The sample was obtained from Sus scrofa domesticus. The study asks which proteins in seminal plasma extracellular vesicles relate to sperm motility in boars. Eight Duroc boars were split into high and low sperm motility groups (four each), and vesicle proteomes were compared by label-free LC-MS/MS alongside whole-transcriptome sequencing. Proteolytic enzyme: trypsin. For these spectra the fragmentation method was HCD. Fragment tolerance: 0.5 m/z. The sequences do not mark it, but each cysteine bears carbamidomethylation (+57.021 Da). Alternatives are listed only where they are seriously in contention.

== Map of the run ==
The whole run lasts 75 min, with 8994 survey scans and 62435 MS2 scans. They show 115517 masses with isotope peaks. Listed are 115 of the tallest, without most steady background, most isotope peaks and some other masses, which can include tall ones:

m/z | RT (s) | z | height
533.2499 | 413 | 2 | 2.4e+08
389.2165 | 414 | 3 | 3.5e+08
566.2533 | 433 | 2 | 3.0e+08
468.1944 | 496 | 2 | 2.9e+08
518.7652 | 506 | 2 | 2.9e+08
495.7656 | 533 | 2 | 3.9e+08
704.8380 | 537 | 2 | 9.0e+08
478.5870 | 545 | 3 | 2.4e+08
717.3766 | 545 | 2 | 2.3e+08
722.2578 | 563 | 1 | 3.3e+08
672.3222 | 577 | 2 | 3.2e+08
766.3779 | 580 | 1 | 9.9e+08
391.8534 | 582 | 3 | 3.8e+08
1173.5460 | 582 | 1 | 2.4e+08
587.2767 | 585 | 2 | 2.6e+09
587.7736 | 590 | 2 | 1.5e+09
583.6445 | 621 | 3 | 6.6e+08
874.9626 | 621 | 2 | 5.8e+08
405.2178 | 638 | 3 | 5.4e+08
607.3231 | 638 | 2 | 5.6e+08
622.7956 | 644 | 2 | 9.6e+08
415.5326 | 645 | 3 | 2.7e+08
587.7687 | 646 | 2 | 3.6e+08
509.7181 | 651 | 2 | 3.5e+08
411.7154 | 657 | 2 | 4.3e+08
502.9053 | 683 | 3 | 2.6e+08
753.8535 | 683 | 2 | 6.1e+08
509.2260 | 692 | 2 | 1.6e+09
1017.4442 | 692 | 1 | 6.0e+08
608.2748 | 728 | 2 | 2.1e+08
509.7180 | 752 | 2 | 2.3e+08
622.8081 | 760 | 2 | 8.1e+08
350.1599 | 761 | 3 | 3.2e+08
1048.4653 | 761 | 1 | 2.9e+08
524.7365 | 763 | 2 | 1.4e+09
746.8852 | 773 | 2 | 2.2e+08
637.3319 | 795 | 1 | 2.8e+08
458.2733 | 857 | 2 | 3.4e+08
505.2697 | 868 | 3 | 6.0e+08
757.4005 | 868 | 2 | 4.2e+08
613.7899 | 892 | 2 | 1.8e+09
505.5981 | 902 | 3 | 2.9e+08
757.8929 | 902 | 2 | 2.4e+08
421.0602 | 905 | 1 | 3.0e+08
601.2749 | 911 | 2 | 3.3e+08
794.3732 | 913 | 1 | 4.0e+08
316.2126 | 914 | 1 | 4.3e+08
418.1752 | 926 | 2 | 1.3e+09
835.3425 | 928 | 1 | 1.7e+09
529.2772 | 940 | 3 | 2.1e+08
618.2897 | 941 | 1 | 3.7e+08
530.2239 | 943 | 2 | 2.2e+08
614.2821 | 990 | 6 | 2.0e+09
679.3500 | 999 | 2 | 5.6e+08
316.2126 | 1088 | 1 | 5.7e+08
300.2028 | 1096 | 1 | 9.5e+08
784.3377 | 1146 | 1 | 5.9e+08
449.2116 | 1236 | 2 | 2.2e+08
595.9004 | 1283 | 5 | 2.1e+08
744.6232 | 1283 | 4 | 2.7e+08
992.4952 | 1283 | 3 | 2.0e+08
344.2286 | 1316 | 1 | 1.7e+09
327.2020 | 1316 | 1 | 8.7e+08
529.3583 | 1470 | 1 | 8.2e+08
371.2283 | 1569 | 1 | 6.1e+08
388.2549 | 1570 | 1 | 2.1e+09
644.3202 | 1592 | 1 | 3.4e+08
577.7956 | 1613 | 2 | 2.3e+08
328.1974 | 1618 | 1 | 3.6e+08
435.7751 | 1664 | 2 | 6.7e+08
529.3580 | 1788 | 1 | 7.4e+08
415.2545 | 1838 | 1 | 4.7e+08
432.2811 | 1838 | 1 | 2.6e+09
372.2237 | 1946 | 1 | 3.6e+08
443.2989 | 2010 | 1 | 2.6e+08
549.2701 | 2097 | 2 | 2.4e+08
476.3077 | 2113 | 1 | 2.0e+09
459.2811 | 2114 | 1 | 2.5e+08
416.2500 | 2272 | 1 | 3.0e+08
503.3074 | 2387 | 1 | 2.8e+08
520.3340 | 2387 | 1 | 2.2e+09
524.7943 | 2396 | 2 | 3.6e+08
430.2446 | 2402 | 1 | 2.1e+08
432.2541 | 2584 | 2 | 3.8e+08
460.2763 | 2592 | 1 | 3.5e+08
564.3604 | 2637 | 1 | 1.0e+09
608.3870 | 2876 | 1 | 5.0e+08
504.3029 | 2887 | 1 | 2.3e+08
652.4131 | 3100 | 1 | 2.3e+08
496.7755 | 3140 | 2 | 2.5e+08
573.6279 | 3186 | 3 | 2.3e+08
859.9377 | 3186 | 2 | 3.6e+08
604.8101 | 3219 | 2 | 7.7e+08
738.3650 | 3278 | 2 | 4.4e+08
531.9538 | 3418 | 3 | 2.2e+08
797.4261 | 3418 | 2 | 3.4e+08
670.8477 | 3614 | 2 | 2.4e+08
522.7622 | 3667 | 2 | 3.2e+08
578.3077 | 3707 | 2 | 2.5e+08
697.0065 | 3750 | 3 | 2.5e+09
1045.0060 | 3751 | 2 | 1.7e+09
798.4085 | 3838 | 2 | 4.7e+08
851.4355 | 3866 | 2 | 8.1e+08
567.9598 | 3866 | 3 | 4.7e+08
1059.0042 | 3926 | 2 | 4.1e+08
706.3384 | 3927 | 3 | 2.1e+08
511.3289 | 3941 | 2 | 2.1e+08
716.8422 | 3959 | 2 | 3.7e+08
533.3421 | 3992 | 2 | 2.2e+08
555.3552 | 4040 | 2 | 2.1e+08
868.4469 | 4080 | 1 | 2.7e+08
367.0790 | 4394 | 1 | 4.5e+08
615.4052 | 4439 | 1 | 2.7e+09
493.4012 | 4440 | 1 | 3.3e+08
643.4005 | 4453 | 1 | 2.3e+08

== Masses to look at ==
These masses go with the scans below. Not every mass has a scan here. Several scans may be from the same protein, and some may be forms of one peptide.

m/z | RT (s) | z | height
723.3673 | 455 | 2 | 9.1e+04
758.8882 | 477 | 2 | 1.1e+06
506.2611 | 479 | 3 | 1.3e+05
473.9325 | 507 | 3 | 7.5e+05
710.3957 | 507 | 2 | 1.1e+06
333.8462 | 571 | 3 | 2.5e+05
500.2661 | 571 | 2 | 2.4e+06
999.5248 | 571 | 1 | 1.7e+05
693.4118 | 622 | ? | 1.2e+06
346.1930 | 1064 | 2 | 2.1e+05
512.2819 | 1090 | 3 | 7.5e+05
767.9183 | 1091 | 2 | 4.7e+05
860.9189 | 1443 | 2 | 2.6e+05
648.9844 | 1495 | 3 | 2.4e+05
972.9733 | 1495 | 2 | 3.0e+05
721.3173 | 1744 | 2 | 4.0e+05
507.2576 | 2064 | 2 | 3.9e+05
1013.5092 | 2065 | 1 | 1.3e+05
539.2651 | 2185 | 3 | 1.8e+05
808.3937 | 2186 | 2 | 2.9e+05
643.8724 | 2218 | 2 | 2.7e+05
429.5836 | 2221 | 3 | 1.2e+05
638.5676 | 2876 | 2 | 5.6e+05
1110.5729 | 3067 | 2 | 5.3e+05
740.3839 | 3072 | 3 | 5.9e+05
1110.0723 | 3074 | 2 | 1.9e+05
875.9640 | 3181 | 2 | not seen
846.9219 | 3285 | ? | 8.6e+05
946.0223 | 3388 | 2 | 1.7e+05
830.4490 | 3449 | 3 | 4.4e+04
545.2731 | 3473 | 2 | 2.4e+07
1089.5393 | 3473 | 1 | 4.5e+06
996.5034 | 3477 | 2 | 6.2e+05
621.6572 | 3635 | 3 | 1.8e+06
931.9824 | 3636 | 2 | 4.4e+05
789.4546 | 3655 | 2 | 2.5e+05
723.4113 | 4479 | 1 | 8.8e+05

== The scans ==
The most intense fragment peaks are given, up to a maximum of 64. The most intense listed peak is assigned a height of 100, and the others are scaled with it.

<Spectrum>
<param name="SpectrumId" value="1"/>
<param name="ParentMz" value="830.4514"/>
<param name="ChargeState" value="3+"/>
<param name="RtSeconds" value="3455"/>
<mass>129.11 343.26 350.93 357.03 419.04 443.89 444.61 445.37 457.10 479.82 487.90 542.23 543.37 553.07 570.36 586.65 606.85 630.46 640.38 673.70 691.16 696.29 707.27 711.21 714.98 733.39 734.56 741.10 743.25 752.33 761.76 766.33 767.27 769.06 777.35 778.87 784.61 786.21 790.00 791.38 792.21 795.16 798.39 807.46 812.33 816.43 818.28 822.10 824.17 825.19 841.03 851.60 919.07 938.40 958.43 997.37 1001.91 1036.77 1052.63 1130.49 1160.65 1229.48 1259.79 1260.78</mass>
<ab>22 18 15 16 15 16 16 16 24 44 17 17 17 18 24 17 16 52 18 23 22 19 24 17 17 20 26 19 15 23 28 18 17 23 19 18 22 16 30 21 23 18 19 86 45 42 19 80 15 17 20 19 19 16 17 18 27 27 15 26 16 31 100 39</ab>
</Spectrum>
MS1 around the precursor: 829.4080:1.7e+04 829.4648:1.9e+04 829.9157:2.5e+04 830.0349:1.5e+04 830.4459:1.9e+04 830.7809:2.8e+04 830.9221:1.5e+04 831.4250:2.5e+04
Interpretation: AREDSQEAAATVPSTIQFGLKLR at M+1
Confidence in the match: 99%
Source protein: Epididymis-specific alpha-mannosidase (MAN2B2, Q28949)
Peak identities: y5 586.65, y6 733.39, y11 1259.79, y11 2+ 630.46, b3 357.03, b7 816.43, b9 958.43, b9 2+ 479.82, b11 1130.49, b12 1229.48, b14 2+ 707.27, b21 3+ 734.56, b5-NH3 542.23, b7-H2O 798.39, y14 2+ or b22-H2O 3+ 766.33, precursor-H2O 3+ 824.17, y11 M+1 1260.78

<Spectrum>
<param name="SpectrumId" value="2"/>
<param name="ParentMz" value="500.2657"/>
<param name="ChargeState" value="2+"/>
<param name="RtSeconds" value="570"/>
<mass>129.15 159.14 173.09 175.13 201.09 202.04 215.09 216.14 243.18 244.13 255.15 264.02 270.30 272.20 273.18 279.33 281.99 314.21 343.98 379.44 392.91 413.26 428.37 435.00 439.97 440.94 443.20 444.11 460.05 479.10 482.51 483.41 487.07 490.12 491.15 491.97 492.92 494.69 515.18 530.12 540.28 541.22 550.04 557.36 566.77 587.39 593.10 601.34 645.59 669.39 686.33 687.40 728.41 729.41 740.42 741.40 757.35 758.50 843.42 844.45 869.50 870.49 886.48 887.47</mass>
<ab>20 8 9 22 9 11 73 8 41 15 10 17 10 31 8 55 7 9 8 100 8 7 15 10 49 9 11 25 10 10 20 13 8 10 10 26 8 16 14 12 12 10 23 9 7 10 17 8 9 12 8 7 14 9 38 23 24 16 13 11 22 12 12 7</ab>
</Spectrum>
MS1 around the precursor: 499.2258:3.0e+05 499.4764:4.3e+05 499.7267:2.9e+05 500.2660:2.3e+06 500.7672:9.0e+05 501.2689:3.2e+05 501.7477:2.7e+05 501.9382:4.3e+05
Interpretation: LEAEERPR
Confidence in the match: 99%
Source protein: thioredoxin-dependent peroxiredoxin (PRDX4, A0A0B8RTC3)
Peak identities: y1 175.13, y2 272.20, y3 428.37, y4 557.36, y4 2+ 279.33, y5 686.33, y5 2+ 343.98, y6 757.35, y6 2+ 379.44, y7 886.48, b2 243.18, b3 314.21, b4 443.20, b6 728.41, b7 2+ 413.26, y2-NH3 255.15, y4-NH3 540.28, y5-NH3 669.39, y6-NH3 740.42, a2 215.09, precursor-H2O 2+ 491.15, y6-NH3 M+1 741.40, y7 M+1 887.47

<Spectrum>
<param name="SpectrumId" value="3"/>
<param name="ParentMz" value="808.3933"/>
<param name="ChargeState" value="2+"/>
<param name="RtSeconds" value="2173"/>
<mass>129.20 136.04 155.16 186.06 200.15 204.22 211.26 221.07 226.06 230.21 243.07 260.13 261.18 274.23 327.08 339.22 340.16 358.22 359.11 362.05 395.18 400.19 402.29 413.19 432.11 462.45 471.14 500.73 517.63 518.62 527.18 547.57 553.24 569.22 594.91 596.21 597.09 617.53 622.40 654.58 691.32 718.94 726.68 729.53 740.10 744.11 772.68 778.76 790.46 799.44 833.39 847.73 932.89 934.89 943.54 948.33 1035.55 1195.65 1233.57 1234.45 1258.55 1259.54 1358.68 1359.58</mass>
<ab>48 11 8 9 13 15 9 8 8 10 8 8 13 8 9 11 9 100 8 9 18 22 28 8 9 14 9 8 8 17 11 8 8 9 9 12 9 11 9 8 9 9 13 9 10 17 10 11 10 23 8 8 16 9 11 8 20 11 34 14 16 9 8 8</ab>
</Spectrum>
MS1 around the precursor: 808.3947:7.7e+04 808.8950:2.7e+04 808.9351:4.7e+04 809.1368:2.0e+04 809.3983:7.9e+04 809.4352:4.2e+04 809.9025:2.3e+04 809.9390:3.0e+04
Interpretation: YGSSWSEKYGIPGGK
Confidence in the match: 99%
Source protein: Jacalin-type lectin domain-containing protein (A0A4X1VUI6)
Peak identities: y2 204.22, y3 261.18, y4 358.22, y7 691.32, y10 1035.55, b2 221.07, b4 395.18, b11 1258.55, y1-H2O 129.20, y2-H2O 186.06, y3-H2O 243.07, a5 553.24, precursor-H2O 2+ 799.44, y4 M+1 359.11, b11 M+1 1259.54

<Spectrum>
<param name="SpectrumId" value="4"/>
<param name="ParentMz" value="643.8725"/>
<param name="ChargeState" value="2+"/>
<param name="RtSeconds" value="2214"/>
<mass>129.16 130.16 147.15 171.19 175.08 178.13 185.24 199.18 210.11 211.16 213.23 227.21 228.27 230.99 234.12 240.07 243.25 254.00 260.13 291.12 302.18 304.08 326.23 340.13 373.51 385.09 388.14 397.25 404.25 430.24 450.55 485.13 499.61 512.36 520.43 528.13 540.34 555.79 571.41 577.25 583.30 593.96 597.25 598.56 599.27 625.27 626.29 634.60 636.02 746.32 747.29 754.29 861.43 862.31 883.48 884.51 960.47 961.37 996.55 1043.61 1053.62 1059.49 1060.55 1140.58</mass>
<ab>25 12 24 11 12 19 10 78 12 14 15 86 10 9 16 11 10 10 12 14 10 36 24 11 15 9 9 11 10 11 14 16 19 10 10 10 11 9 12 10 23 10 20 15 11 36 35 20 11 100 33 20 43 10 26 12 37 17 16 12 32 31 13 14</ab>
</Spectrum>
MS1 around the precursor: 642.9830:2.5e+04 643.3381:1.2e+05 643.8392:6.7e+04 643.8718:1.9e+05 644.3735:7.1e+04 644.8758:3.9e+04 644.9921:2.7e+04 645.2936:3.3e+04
Interpretation: ILRIEEELGSK
Confidence in the match: 99%
Source protein: phosphopyruvate hydratase (ENO1, A0A0B8RSY9)
Peak identities: y1 147.15, y2 234.12, y3 291.12, y4 404.25, y9 1060.55, b2 227.21, b5 625.27, b6 754.29, b7 883.48, b8 996.55, b9 1053.62, b10 1140.58, y1-H2O 129.16, a2 199.18, b7 M+1 884.51

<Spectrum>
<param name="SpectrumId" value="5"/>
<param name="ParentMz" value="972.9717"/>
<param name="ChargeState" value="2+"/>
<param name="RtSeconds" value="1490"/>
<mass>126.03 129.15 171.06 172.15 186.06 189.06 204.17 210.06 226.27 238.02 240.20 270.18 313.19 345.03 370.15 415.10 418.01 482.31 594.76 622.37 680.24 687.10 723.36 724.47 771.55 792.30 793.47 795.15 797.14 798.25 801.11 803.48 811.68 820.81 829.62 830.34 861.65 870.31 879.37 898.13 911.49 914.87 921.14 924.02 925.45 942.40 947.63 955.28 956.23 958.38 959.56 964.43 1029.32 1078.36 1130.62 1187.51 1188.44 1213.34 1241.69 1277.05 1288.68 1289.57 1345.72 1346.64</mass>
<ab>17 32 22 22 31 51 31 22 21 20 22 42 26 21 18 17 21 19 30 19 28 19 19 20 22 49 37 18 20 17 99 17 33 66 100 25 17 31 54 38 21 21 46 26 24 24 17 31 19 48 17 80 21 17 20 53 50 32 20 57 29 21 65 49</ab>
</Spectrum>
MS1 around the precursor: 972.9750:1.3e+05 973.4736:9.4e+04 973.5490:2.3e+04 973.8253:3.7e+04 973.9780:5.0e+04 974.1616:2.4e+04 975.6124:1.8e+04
Interpretation: STVGPGTGTGTAYDRKDYV
Confidence in the match: 99%
Source protein: Claudin (CLDN3, C3VPJ5)
Peak identities: y5 680.24, y6 795.15, y7 958.38, y8 1029.32, y9 1130.62, y10 1187.51, y11 1288.68, y12 1345.72, y15 2+ 801.11, y16 2+ 829.62, y17 2+ 879.37, b2 189.06, b4 345.03, b2-H2O 171.06, b3-H2O 270.18, y7 M+1 959.56, y10 M+1 1188.44, y11 M+1 1289.57, y12 M+1 1346.64

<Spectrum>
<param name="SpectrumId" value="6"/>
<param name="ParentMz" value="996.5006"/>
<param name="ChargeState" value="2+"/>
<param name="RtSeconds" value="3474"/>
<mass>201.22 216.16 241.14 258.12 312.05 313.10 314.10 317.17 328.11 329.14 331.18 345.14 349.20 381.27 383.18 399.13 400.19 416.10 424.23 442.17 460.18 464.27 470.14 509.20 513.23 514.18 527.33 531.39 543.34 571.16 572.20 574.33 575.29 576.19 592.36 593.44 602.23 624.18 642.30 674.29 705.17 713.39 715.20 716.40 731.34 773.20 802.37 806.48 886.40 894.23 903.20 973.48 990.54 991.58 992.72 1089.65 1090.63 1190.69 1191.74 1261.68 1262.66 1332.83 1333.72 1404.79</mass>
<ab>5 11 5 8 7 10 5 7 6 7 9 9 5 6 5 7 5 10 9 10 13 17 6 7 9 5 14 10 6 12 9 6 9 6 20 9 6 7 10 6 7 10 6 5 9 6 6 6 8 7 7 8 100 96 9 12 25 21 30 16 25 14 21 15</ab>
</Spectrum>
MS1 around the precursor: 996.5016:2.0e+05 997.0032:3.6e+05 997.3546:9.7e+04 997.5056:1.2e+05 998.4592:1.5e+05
Interpretation: EDSQEAAATVPSTIQFGLK
Confidence in the match: 99%
Source protein: Epididymis-specific alpha-mannosidase (MAN2B2, Q28949)
Peak identities: y3 317.17, y4 464.27, y5 592.36, y7 806.48, y9 990.54, y10 1089.65, y11 1190.69, y12 1261.68, y13 1332.83, b4 460.18, b7 731.34, b8 802.37, y5-H2O 574.33, y5-NH3 575.29, y9-NH3 973.48, b4-H2O 442.17, b5-H2O 571.16, b6-H2O 642.30, b7-H2O 713.39, b9-NH3 886.40, y5 M+1 593.44

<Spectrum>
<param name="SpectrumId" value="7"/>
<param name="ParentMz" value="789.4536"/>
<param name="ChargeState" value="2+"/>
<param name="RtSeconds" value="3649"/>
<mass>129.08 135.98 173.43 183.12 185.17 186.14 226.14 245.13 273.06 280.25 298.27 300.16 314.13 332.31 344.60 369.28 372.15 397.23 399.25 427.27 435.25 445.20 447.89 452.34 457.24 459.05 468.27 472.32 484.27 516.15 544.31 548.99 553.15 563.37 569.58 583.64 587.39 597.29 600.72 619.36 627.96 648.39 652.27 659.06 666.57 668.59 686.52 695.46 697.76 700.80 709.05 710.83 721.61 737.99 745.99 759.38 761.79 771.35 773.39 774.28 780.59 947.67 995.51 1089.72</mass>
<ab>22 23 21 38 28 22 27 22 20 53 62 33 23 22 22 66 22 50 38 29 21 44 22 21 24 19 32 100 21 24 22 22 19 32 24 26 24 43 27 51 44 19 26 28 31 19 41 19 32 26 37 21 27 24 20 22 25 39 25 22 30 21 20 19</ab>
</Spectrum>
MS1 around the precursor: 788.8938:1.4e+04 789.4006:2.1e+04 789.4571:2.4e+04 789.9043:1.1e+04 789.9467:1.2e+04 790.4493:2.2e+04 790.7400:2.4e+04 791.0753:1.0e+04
Interpretation: none found

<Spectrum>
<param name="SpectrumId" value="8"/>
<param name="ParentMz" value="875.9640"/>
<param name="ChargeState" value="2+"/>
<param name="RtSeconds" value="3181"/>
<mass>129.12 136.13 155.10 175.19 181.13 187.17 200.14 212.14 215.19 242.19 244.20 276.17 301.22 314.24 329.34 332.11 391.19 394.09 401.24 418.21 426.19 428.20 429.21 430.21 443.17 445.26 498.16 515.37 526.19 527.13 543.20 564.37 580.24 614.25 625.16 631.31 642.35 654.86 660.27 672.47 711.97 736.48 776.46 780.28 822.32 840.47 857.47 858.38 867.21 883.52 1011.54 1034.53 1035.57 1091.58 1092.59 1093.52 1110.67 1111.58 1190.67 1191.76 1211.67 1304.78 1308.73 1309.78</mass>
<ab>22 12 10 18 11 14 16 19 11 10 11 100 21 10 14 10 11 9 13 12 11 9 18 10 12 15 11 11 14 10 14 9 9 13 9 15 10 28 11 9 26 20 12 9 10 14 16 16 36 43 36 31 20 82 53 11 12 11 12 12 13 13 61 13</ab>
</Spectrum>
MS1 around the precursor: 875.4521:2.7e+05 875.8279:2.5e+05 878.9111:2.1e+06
Interpretation: AGAENPTVKFFVVDTR
Confidence in the match: 99%
Source protein: Dipeptidyl peptidase 4 (DPP4, P22411)
Peak identities: y1 175.19, y2 276.17, y3 391.19, y6 736.48, y7 883.52, y8 1011.54, y9 1110.67, y10 1211.67, y11 1308.73, y12 2+ 711.97, y13 2+ 776.46, b2 129.12, b3 200.14, b5 443.17, b5-NH3 426.19, a4 301.22, y15 2+ or a9 840.47, precursor-H2O 2+ 867.21, y11 M+1 1309.78

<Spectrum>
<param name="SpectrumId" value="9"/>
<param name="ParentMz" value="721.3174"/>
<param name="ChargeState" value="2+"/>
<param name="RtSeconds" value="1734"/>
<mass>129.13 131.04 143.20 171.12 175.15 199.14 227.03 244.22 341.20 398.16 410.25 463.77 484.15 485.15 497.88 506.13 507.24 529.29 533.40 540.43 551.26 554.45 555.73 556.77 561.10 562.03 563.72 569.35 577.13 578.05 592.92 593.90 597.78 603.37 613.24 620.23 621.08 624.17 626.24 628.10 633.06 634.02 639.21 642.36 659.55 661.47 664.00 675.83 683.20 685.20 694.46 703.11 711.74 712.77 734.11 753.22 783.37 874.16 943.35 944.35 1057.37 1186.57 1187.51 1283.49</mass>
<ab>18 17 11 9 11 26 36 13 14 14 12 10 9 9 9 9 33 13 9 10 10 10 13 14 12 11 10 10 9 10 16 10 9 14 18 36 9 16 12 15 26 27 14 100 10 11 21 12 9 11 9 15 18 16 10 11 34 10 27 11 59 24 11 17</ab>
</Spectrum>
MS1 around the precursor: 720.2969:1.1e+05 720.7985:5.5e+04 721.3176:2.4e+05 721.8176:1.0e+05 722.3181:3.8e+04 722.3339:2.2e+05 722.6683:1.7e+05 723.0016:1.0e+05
Interpretation: SAPENCYISMNR
Confidence in the match: 98%
Source protein: Disintegrin and metalloproteinase domain-containing protein 1a-like (A0A4X1TCR5)
Peak identities: y1 175.15, y4 507.24, y5 620.23, y6 783.37, y7 943.35, y8 1057.37, y8 2+ 529.29, y9 1186.57, y10 1283.49, y10 2+ 642.36, a2 131.04, y5 M+1 621.08, y7 M+1 944.35, y9 M+1 1187.51

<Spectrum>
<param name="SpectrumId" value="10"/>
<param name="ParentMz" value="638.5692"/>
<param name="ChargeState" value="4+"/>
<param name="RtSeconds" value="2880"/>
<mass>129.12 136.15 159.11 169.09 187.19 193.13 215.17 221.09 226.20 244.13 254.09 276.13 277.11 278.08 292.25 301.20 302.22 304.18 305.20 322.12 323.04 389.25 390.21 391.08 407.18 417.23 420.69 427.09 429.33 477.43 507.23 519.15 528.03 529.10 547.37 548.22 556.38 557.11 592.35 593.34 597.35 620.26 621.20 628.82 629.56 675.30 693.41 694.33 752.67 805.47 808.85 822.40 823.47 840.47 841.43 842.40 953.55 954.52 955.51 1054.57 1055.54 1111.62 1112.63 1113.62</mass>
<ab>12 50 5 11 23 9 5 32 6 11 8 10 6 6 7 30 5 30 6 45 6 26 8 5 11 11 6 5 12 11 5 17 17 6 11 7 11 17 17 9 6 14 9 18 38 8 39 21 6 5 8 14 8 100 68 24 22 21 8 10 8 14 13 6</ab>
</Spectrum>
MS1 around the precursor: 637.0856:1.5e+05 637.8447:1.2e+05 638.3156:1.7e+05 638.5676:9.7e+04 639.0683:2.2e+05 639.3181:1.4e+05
Interpretation: KDQALEWSPKPSQNEVEPEGPGK at M+1
Confidence in the match: 95%
Source protein: TRAF3 interacting protein 3 (TRAF3IP3, A0A8D1YGN8)
Peak identities: y3 301.20, y16 2+ 840.47, y19 2+ 1054.57, b2 244.13, b5 556.38, b14 2+ 805.47, y1-H2O 129.12, b2-H2O 226.20, y11 2+ or b10 2+ 592.35, imm W 159.11

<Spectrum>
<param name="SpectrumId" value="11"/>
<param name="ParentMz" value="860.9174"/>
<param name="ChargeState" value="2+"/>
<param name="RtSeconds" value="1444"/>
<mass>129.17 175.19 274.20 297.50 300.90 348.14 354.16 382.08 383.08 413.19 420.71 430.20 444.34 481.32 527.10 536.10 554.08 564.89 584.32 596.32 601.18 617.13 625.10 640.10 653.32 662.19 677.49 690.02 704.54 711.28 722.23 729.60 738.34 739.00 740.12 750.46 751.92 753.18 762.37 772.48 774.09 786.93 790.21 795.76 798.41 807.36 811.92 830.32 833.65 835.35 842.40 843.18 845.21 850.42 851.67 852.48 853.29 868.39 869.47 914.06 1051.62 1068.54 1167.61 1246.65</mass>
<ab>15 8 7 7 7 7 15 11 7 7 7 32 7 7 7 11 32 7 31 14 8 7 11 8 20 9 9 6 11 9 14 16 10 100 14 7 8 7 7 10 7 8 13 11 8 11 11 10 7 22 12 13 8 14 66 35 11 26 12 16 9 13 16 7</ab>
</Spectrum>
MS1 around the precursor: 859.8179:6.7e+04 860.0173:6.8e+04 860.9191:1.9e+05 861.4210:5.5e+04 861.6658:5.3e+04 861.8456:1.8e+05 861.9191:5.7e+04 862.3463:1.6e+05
Interpretation: [Acetyl]-SDHGDVSLPPEDRVR
Confidence in the match: 99%
Source protein: STAM-binding protein (STAMBP, A0A5G2R7W0)
Peak identities: y1 175.19, y2 274.20, y3 430.20, y7 868.39, y9 1068.54, y10 1167.61, y10 2+ 584.32, y13 2+ 739.00, b3 382.08, b5 554.08, b6 653.32, y3-NH3 413.19, y7-H2O 850.42, b5-H2O 536.10, b7-H2O 722.23, b8-H2O 835.35, a3 354.16, a6 625.10, precursor-H2O 2+ 851.67, y7 M+1 869.47

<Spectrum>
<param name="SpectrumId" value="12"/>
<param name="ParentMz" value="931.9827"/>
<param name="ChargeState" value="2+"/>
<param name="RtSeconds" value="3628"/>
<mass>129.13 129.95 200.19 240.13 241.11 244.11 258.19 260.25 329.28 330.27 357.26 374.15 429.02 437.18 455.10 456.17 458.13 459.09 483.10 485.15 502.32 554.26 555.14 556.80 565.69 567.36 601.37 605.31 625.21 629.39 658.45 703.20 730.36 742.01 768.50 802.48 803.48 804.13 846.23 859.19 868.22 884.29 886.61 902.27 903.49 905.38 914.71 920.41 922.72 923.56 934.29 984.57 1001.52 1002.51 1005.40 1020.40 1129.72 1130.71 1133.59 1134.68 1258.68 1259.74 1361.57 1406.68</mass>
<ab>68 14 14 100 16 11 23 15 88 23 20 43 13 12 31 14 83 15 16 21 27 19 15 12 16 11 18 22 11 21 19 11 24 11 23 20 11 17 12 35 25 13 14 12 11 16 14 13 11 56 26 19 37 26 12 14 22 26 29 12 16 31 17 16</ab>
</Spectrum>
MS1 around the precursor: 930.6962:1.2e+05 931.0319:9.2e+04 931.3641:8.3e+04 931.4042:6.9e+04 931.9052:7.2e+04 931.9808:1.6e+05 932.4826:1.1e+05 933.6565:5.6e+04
Interpretation: [Acetyl]-SQAEFEKAAEEVKNLK
Confidence in the match: 99%
Source protein: Acyl-CoA-binding protein (DBI, P12026)
Peak identities: y2 260.25, y3 374.15, y4 502.32, y5 601.37, y6 730.36, y9 1001.52, y10 1129.72, y11 1258.68, b2 258.19, b3 329.28, b4 458.13, b5 605.31, b10 1133.59, b10 2+ 567.36, b12 1361.57, b14 2+ 802.48, y1-H2O 129.13, y3-NH3 357.26, y9-NH3 984.57, b2-H2O 240.13, b15 2+ or y7 859.19, b4 M+1 459.09, y9 M+1 1002.51, b10 M+1 1134.68

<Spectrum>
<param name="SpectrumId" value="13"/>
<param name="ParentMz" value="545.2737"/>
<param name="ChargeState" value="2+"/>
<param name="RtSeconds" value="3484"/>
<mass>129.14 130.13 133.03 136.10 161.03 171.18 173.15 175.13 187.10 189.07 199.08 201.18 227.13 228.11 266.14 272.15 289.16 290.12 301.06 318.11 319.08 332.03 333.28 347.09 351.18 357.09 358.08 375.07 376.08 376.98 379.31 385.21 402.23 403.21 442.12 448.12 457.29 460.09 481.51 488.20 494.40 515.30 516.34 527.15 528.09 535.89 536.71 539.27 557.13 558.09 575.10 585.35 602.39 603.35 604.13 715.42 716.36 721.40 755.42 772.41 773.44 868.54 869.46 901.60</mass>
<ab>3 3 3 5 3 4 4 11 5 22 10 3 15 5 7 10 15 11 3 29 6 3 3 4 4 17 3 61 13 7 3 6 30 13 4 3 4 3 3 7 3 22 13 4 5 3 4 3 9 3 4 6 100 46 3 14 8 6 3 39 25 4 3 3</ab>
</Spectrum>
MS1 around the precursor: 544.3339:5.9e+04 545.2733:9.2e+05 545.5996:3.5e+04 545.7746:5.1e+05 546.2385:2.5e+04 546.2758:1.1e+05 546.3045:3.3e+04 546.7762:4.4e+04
Interpretation: GMEGLVEQAR
Confidence in the match: 98%
Source protein: Intraflagellar transport protein 172 homolog (A0A8D1XEZ9)
Peak identities: y1 175.13, y5 602.39, y6 715.42, y7 772.41, y8 901.60, b2 189.07, b3 318.11, b4 375.07, b5 488.20, b7 716.36, y5-NH3 585.35, y7-NH3 755.42, b2-H2O 171.18, b4-H2O 357.09, a2 161.03, a4 347.09, b4-H2O M+1 358.08, b4 M+1 376.08, y5 M+1 603.35, y7 M+1 773.44

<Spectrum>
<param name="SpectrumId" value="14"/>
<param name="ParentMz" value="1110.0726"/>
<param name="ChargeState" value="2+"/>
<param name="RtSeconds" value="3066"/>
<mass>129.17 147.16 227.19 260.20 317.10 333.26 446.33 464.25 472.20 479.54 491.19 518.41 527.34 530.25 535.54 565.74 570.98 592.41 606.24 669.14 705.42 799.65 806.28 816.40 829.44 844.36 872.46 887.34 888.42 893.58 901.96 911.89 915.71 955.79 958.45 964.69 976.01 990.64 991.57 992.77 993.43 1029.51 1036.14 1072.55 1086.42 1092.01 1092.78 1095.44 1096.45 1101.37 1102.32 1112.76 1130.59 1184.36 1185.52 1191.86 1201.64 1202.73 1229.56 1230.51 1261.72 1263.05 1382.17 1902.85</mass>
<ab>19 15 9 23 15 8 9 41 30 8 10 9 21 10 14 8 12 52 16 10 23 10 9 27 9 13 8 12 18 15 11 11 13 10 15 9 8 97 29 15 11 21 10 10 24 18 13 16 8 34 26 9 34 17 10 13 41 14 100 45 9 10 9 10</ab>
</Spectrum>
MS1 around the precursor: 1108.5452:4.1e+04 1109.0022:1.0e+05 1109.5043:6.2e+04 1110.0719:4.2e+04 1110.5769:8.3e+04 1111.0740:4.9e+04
Relative to scan 6, the neutral mass is about 227.14 Da heavier. Shared peaks include that scan's y3, y4, y5, y9 and y12. Shifted by that mass: scan 6's b7 to 958.45 (b9 here), b8 to 1029.51 (b10 here).
Interpretation: AREDSQEAAATVPSTIQFGLK
Confidence in the match: 99%
Source protein: Epididymis-specific alpha-mannosidase (MAN2B2, Q28949)
Peak identities: y1 147.16, y2 260.20, y3 317.10, y4 464.25, y5 592.41, y6 705.42, y8 893.58, y9 990.64, y12 1261.72, b4 472.20, b7 816.40, b8 887.34, b9 958.45, b10 1029.51, b11 1130.59, b11 2+ 565.74, b12 1229.56, b18 1902.85, y1-H2O 129.17, y4-H2O 446.33, y10-NH3 1072.55, a12 1201.64, precursor-H2O 2+ 1101.37, y9 M+1 991.57, b12 M+1 1230.51

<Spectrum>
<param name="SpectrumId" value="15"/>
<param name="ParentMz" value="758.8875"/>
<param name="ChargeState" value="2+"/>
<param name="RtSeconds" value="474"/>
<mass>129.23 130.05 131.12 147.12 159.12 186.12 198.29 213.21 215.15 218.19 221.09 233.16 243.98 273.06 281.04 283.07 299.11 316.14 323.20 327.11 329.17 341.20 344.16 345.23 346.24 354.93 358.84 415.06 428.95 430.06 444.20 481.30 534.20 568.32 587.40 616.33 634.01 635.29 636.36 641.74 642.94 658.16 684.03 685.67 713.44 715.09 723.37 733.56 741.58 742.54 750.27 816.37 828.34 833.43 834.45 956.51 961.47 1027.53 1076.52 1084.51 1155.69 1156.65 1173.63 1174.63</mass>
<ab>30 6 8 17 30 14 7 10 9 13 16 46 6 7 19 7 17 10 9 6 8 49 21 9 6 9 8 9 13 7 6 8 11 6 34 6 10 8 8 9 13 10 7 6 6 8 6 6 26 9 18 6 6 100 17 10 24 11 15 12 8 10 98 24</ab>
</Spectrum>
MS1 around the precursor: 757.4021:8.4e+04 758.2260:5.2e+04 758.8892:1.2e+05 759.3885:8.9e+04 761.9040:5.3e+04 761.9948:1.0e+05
Interpretation: ASGQPDKPTTTSQAK
Confidence in the match: 99%
Source protein: TBC1 domain family member 10A (TBC1D10A, A0A8D1QZX2)
Peak identities: y1 147.12, y2 218.19, y3 346.24, y5 534.20, y6 635.29, y8 833.43, y9 961.47, y9 2+ 481.30, y10 1076.52, y11 1173.63, y11 2+ 587.40, y14 2+ 723.37, b2 159.12, b4 344.16, b11 1084.51, y1-H2O 129.23, y3-NH3 329.17, y8-NH3 816.37, y11-H2O 1155.69, y11-NH3 1156.65, b4-NH3 327.11, a2 131.12, a4 316.14, y8 M+1 834.45, y11 M+1 1174.63

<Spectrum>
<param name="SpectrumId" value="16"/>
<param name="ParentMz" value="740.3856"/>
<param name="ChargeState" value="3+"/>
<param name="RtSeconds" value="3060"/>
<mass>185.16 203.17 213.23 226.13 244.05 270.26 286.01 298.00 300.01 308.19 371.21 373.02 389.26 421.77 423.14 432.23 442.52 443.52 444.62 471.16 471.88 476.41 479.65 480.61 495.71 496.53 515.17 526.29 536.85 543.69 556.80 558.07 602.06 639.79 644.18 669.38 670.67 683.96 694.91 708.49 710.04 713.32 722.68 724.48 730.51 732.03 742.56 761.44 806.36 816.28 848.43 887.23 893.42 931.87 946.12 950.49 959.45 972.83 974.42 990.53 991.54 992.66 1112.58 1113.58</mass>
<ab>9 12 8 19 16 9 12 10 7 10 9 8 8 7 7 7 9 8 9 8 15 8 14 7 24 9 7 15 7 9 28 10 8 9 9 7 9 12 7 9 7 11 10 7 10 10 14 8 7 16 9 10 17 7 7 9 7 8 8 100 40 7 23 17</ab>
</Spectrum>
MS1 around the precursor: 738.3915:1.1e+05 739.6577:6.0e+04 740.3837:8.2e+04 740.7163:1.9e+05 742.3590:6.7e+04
Same neutral mass as scan 14, in a different charge state and at about the same time. Recurring here: scan 14's b7, b8, y8 and y9.
Interpretation: AREDSQEAAATVPSTIQFGLK
Confidence in the match: 90%
Source protein: Epididymis-specific alpha-mannosidase (MAN2B2, Q28949)
Peak identities: y7 806.36, y8 893.42, y9 990.53, y9 2+ 495.71, y18 2+ 931.87, b7 816.28, b8 887.23, b8 2+ 444.62, b9 2+ 479.65, b10 2+ 515.17, b11-H2O 2+ 556.80, y9 M+1 991.54

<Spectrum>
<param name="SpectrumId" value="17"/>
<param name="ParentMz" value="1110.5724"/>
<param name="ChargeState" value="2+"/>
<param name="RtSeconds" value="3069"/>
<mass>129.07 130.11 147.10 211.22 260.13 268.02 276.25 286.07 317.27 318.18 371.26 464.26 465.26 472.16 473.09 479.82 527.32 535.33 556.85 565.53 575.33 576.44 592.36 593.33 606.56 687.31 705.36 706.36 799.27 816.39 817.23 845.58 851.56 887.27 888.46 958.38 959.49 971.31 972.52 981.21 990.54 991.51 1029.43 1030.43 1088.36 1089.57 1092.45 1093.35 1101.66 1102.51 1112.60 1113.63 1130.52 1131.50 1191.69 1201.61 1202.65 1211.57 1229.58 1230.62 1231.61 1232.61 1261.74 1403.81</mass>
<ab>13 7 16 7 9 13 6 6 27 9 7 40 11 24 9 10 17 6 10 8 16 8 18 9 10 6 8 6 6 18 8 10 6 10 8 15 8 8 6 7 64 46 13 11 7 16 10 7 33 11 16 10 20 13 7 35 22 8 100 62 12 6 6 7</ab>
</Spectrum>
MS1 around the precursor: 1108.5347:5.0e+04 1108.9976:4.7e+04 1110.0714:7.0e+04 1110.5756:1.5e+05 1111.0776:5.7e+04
Interpretation: AREDSQEAAATVPSTIQFGLK at M+1
Confidence in the match: 99%
Source protein: Epididymis-specific alpha-mannosidase (MAN2B2, Q28949)
Peak identities: y1 147.10, y2 260.13, y3 317.27, y4 464.26, y5 592.36, y6 705.36, y9 990.54, y10 1089.57, y12 1261.74, y14 1403.81, b4 472.16, b6 687.31, b7 816.39, b8 887.27, b9 958.38, b10 1029.43, b11 1130.52, b12 1229.58, y1-H2O 129.07, y5-NH3 575.33, b2-NH3 211.22, b7-NH3 799.27, b12-H2O 1211.57, a12 1201.61, y4 M+1 465.26, b4 M+1 473.09, y5-NH3 M+1 576.44, y5 M+1 593.33, b7 M+1 817.23, b9 M+1 959.49, y9 M+1 991.51, b11 M+1 1131.50, b12 M+1 1230.62

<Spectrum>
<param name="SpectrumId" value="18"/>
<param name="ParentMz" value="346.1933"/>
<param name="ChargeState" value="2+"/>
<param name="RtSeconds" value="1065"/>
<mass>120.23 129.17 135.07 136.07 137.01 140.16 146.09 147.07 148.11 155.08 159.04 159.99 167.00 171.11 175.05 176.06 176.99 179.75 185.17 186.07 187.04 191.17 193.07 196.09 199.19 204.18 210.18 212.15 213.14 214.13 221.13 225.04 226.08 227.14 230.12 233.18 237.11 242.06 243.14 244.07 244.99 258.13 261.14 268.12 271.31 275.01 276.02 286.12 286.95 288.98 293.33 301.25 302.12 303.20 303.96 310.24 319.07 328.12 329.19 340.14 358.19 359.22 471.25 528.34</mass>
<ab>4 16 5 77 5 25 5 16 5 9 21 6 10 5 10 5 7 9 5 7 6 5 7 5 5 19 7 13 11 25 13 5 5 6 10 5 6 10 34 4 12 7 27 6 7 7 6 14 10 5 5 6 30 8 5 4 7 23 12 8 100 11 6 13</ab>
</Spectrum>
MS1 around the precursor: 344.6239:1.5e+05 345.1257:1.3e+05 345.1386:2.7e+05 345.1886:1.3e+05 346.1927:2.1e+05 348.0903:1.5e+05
Against scan 3, the neutral mass is about 924.40 Da lighter. Recurring here: that scan's b2, y2, y3 and y4.
Interpretation: YGIPGGK
Confidence in the match: 95%
Source protein: Jacalin-type lectin domain-containing protein (A0A4X1VUI6)
Peak identities: y1 147.07, y2 204.18, y3 261.14, y4 358.19, y4 2+ 179.75, y5 471.25, y6 528.34, b2 221.13, y1-H2O 129.17, y3-H2O 243.14, a2 193.07, y4 M+1 359.22

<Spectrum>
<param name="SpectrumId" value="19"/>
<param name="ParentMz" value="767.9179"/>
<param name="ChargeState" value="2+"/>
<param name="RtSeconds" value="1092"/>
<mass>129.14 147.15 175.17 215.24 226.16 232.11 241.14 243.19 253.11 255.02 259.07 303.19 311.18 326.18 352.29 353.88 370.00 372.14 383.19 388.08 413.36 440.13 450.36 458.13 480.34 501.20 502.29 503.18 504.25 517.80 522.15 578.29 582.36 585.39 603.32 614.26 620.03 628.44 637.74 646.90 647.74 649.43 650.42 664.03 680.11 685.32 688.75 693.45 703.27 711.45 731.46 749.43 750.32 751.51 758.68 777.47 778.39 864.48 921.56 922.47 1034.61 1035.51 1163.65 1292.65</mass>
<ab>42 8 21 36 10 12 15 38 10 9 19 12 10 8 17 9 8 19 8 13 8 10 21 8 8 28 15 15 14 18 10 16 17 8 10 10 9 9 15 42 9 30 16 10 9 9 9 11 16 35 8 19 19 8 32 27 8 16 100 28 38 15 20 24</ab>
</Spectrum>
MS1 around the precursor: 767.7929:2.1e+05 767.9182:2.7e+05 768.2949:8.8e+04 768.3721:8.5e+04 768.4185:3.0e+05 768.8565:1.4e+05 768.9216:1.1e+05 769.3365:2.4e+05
Interpretation: IEEELGSKAKFAGR
Confidence in the match: 99%
Source protein: phosphopyruvate hydratase (ENO1, A0A0B8RSY9)
Peak identities: y1 175.17, y2 232.11, y3 303.19, y4 450.36, y5 578.29, y6 649.43, y7 777.47, y8 864.48, y9 921.56, y10 1034.61, y10 2+ 517.80, y11 1163.65, y11 2+ 582.36, y12 1292.65, y12 2+ 646.90, y13 2+ 711.45, b2 243.19, b3 372.14, b4 501.20, b5 614.26, a2 215.24, precursor-H2O 2+ 758.68, y6 M+1 650.42, y7 M+1 778.39, y9 M+1 922.47, y10 M+1 1035.51

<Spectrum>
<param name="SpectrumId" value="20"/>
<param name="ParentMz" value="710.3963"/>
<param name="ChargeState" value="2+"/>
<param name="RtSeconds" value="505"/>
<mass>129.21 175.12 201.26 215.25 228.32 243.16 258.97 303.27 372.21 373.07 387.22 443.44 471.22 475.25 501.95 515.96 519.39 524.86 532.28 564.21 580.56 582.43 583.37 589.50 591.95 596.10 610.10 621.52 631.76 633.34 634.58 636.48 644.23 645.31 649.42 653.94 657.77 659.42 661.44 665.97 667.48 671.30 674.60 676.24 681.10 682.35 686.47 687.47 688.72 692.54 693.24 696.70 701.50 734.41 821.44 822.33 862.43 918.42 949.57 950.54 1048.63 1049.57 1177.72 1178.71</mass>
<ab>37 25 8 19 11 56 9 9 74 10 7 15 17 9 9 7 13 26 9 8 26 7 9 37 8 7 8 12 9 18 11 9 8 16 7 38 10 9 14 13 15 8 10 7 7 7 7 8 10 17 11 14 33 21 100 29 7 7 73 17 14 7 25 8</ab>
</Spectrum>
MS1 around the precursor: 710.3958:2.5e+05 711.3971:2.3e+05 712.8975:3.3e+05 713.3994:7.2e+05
Interpretation: IEEVKSTTKTQR
Confidence in the match: 99%
Source protein: RuvB-like helicase (RUVBL1, A0A8D1M389)
Peak identities: y1 175.12, y2 303.27, y4 532.28, y5 633.34, y6 734.41, y7 821.44, y8 949.57, y8 2+ 475.25, y9 1048.63, y9 2+ 524.86, y10 1177.72, y10 2+ 589.50, y11 2+ 653.94, b2 243.16, b3 372.21, b4 471.22, b6 686.47, y3-NH3 387.22, y9-H2O 2+ 515.96, b5-NH3 582.43, a2 215.25, precursor-H2O 2+ 701.50, b3 M+1 373.07, y7 M+1 822.33, y8 M+1 950.54, y9 M+1 1049.57, y10 M+1 1178.71

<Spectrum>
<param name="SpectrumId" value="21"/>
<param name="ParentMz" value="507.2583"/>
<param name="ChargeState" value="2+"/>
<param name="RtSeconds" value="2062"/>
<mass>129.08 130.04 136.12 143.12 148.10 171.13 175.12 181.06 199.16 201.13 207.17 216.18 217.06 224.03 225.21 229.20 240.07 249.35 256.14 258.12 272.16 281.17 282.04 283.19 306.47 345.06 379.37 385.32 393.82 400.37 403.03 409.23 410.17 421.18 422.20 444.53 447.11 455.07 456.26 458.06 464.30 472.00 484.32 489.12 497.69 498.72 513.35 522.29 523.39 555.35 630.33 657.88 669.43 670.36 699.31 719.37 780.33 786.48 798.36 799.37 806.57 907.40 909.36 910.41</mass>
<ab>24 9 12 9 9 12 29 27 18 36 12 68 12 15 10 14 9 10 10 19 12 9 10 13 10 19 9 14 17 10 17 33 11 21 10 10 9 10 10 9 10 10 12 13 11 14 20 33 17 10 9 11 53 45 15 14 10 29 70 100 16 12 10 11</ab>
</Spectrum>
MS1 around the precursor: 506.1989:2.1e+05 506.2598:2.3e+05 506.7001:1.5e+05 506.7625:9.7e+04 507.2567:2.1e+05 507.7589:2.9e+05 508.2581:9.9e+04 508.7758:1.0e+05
Interpretation: SQEFLAYR
Confidence in the match: 99%
Source protein: Epididymis-specific alpha-mannosidase (MAN2B2, Q28949)
Peak identities: y1 175.12, y3 409.23, y4 522.29, y5 669.43, y6 798.36, b2 216.18, b3 345.06, b2-NH3 199.16, imm Y 136.12, y3 M+1 410.17

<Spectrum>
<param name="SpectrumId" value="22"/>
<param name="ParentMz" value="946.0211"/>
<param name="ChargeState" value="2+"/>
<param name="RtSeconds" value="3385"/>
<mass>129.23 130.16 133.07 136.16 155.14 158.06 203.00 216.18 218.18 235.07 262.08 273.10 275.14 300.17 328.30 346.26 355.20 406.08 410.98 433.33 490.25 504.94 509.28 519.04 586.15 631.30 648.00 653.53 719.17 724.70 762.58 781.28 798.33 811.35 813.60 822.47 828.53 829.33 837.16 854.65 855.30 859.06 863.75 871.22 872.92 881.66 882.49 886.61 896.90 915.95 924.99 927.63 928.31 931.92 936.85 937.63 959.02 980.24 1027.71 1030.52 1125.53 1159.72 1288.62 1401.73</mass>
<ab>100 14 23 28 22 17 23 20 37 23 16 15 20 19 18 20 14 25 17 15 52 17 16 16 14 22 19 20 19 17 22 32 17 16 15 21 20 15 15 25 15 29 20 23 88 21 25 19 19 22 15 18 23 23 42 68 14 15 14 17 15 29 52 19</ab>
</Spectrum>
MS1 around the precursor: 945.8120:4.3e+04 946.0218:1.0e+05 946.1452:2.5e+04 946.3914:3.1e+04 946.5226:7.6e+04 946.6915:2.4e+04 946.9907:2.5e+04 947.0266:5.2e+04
Interpretation: YNQILRIEEELGSKAK
Confidence in the match: 99%
Source protein: phosphopyruvate hydratase (ENO1, A0A0B8RSY9)
Peak identities: y2 218.18, y3 346.26, y4 433.33, y5 490.25, b3 406.08, b4 519.04, b8 1030.52, b9 1159.72, b10 1288.62, b11 1401.73, b15 2+ 872.92, y1-H2O 129.23, y3-H2O 328.30, precursor-H2O 2+ 936.85

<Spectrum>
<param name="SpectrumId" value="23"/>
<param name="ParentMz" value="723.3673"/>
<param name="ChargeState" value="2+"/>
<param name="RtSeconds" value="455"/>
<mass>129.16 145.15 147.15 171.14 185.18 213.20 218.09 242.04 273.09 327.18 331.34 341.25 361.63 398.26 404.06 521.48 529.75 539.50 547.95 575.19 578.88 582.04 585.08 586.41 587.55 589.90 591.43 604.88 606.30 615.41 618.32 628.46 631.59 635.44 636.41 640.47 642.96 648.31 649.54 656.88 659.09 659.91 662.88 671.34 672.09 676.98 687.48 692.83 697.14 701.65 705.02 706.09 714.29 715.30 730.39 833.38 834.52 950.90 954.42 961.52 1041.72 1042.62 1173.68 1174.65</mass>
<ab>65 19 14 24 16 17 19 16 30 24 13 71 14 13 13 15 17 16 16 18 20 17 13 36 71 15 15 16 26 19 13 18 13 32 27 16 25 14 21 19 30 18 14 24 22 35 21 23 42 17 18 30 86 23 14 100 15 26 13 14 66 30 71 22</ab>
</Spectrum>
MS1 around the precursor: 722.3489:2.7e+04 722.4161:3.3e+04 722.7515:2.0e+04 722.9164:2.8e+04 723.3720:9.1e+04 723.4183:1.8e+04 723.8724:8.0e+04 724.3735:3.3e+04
Against scan 15, the neutral mass is about 71.04 Da lighter. The peaks in common include that scan's y1, y2, y6, y8, y9, y11 and y11 2+. Moved by the same mass: that scan's b4 to 273.09 (b3 here).
Interpretation: SGQPDKPTTTSQAK
Confidence in the match: 99%
Source protein: TBC1 domain family member 10A (TBC1D10A, A0A8D1QZX2)
Peak identities: y1 147.15, y2 218.09, y6 635.44, y8 833.38, y9 961.52, y11 1173.68, y11 2+ 587.55, b2 145.15, b3 273.09, y1-H2O 129.16, y6-NH3 618.32, precursor-H2O 2+ 714.29, y8 M+1 834.52, y11 M+1 1174.65

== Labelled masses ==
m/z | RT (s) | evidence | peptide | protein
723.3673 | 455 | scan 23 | SGQPDKPTTTSQAK | TBC1D10A
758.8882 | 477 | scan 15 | ASGQPDKPTTTSQAK | TBC1D10A
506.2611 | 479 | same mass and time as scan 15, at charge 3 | ASGQPDKPTTTSQAK | TBC1D10A
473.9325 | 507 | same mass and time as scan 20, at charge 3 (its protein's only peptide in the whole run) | IEEVKSTTKTQR | RUVBL1 (rests on one peptide)
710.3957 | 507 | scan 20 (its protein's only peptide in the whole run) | IEEVKSTTKTQR | RUVBL1 (rests on one peptide)
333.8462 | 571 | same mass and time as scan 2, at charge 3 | LEAEERPR | PRDX4
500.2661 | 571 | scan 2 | LEAEERPR | PRDX4
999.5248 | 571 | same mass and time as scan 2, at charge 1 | LEAEERPR | PRDX4
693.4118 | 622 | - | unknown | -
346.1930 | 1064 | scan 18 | YGIPGGK | Jacalin-type lectin domain-containing protein (A0A4X1VUI6)
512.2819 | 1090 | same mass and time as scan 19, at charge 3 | IEEELGSKAKFAGR | ENO1
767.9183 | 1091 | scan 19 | IEEELGSKAKFAGR | ENO1
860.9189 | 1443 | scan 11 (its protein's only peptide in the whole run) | [Acetyl]-SDHGDVSLPPEDRVR | STAMBP (rests on one peptide)
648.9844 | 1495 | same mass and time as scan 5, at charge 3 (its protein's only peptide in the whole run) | STVGPGTGTGTAYDRKDYV | CLDN3 (rests on one peptide)
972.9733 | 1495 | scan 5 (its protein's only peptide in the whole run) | STVGPGTGTGTAYDRKDYV | CLDN3 (rests on one peptide)
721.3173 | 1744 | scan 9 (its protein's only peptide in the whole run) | SAPENCYISMNR | Disintegrin and metalloproteinase domain-containing protein 1a-like (A0A4X1TCR5) (rests on one peptide)
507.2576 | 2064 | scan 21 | SQEFLAYR | MAN2B2
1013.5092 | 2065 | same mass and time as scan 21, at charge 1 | SQEFLAYR | MAN2B2
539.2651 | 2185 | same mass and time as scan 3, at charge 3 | YGSSWSEKYGIPGGK | Jacalin-type lectin domain-containing protein (A0A4X1VUI6)
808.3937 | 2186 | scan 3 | YGSSWSEKYGIPGGK | Jacalin-type lectin domain-containing protein (A0A4X1VUI6)
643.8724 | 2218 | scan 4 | ILRIEEELGSK | ENO1
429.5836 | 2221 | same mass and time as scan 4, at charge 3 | ILRIEEELGSK | ENO1
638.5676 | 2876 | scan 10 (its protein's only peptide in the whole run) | KDQALEWSPKPSQNEVEPEGPGK at M+1 | TRAF3IP3 (rests on one peptide)
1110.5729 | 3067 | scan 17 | AREDSQEAAATVPSTIQFGLK at M+1 | MAN2B2
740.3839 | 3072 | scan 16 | AREDSQEAAATVPSTIQFGLK | MAN2B2
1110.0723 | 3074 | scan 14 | AREDSQEAAATVPSTIQFGLK | MAN2B2
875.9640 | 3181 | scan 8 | AGAENPTVKFFVVDTR | DPP4
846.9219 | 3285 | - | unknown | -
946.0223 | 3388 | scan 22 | YNQILRIEEELGSKAK | ENO1
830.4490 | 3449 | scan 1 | AREDSQEAAATVPSTIQFGLKLR at M+1 | MAN2B2
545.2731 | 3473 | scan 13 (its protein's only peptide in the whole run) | GMEGLVEQAR | Intraflagellar transport protein 172 homolog (A0A8D1XEZ9) (rests on one peptide)
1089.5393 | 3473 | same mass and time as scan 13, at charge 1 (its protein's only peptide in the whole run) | GMEGLVEQAR | Intraflagellar transport protein 172 homolog (A0A8D1XEZ9) (rests on one peptide)
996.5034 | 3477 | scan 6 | EDSQEAAATVPSTIQFGLK | MAN2B2
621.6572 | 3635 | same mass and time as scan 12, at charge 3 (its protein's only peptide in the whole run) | [Acetyl]-SQAEFEKAAEEVKNLK | DBI (rests on one peptide)
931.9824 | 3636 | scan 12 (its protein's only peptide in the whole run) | [Acetyl]-SQAEFEKAAEEVKNLK | DBI (rests on one peptide)
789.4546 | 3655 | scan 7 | unknown | -
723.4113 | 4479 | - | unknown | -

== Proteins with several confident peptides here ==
- Scans 1, 6, 14, 16, 17 and 21: 4 peptides of Epididymis-specific alpha-mannosidase (MAN2B2, Q28949). These scans cover residues 533-555 and 599-606 of its 995 residues.
- Scans 3 and 18: 2 peptides of Jacalin-type lectin domain-containing protein (A0A4X1VUI6). These scans cover residues 167-181 of its 274 residues.
- Scans 4, 19 and 22: 3 peptides of phosphopyruvate hydratase (ENO1, A0A0B8RSY9). These scans cover residues 407-426 of its 434 residues.
- Scans 15 and 23: 2 peptides of TBC1 domain family member 10A (TBC1D10A, A0A8D1QZX2). These scans cover residues 481-495 of its 548 residues.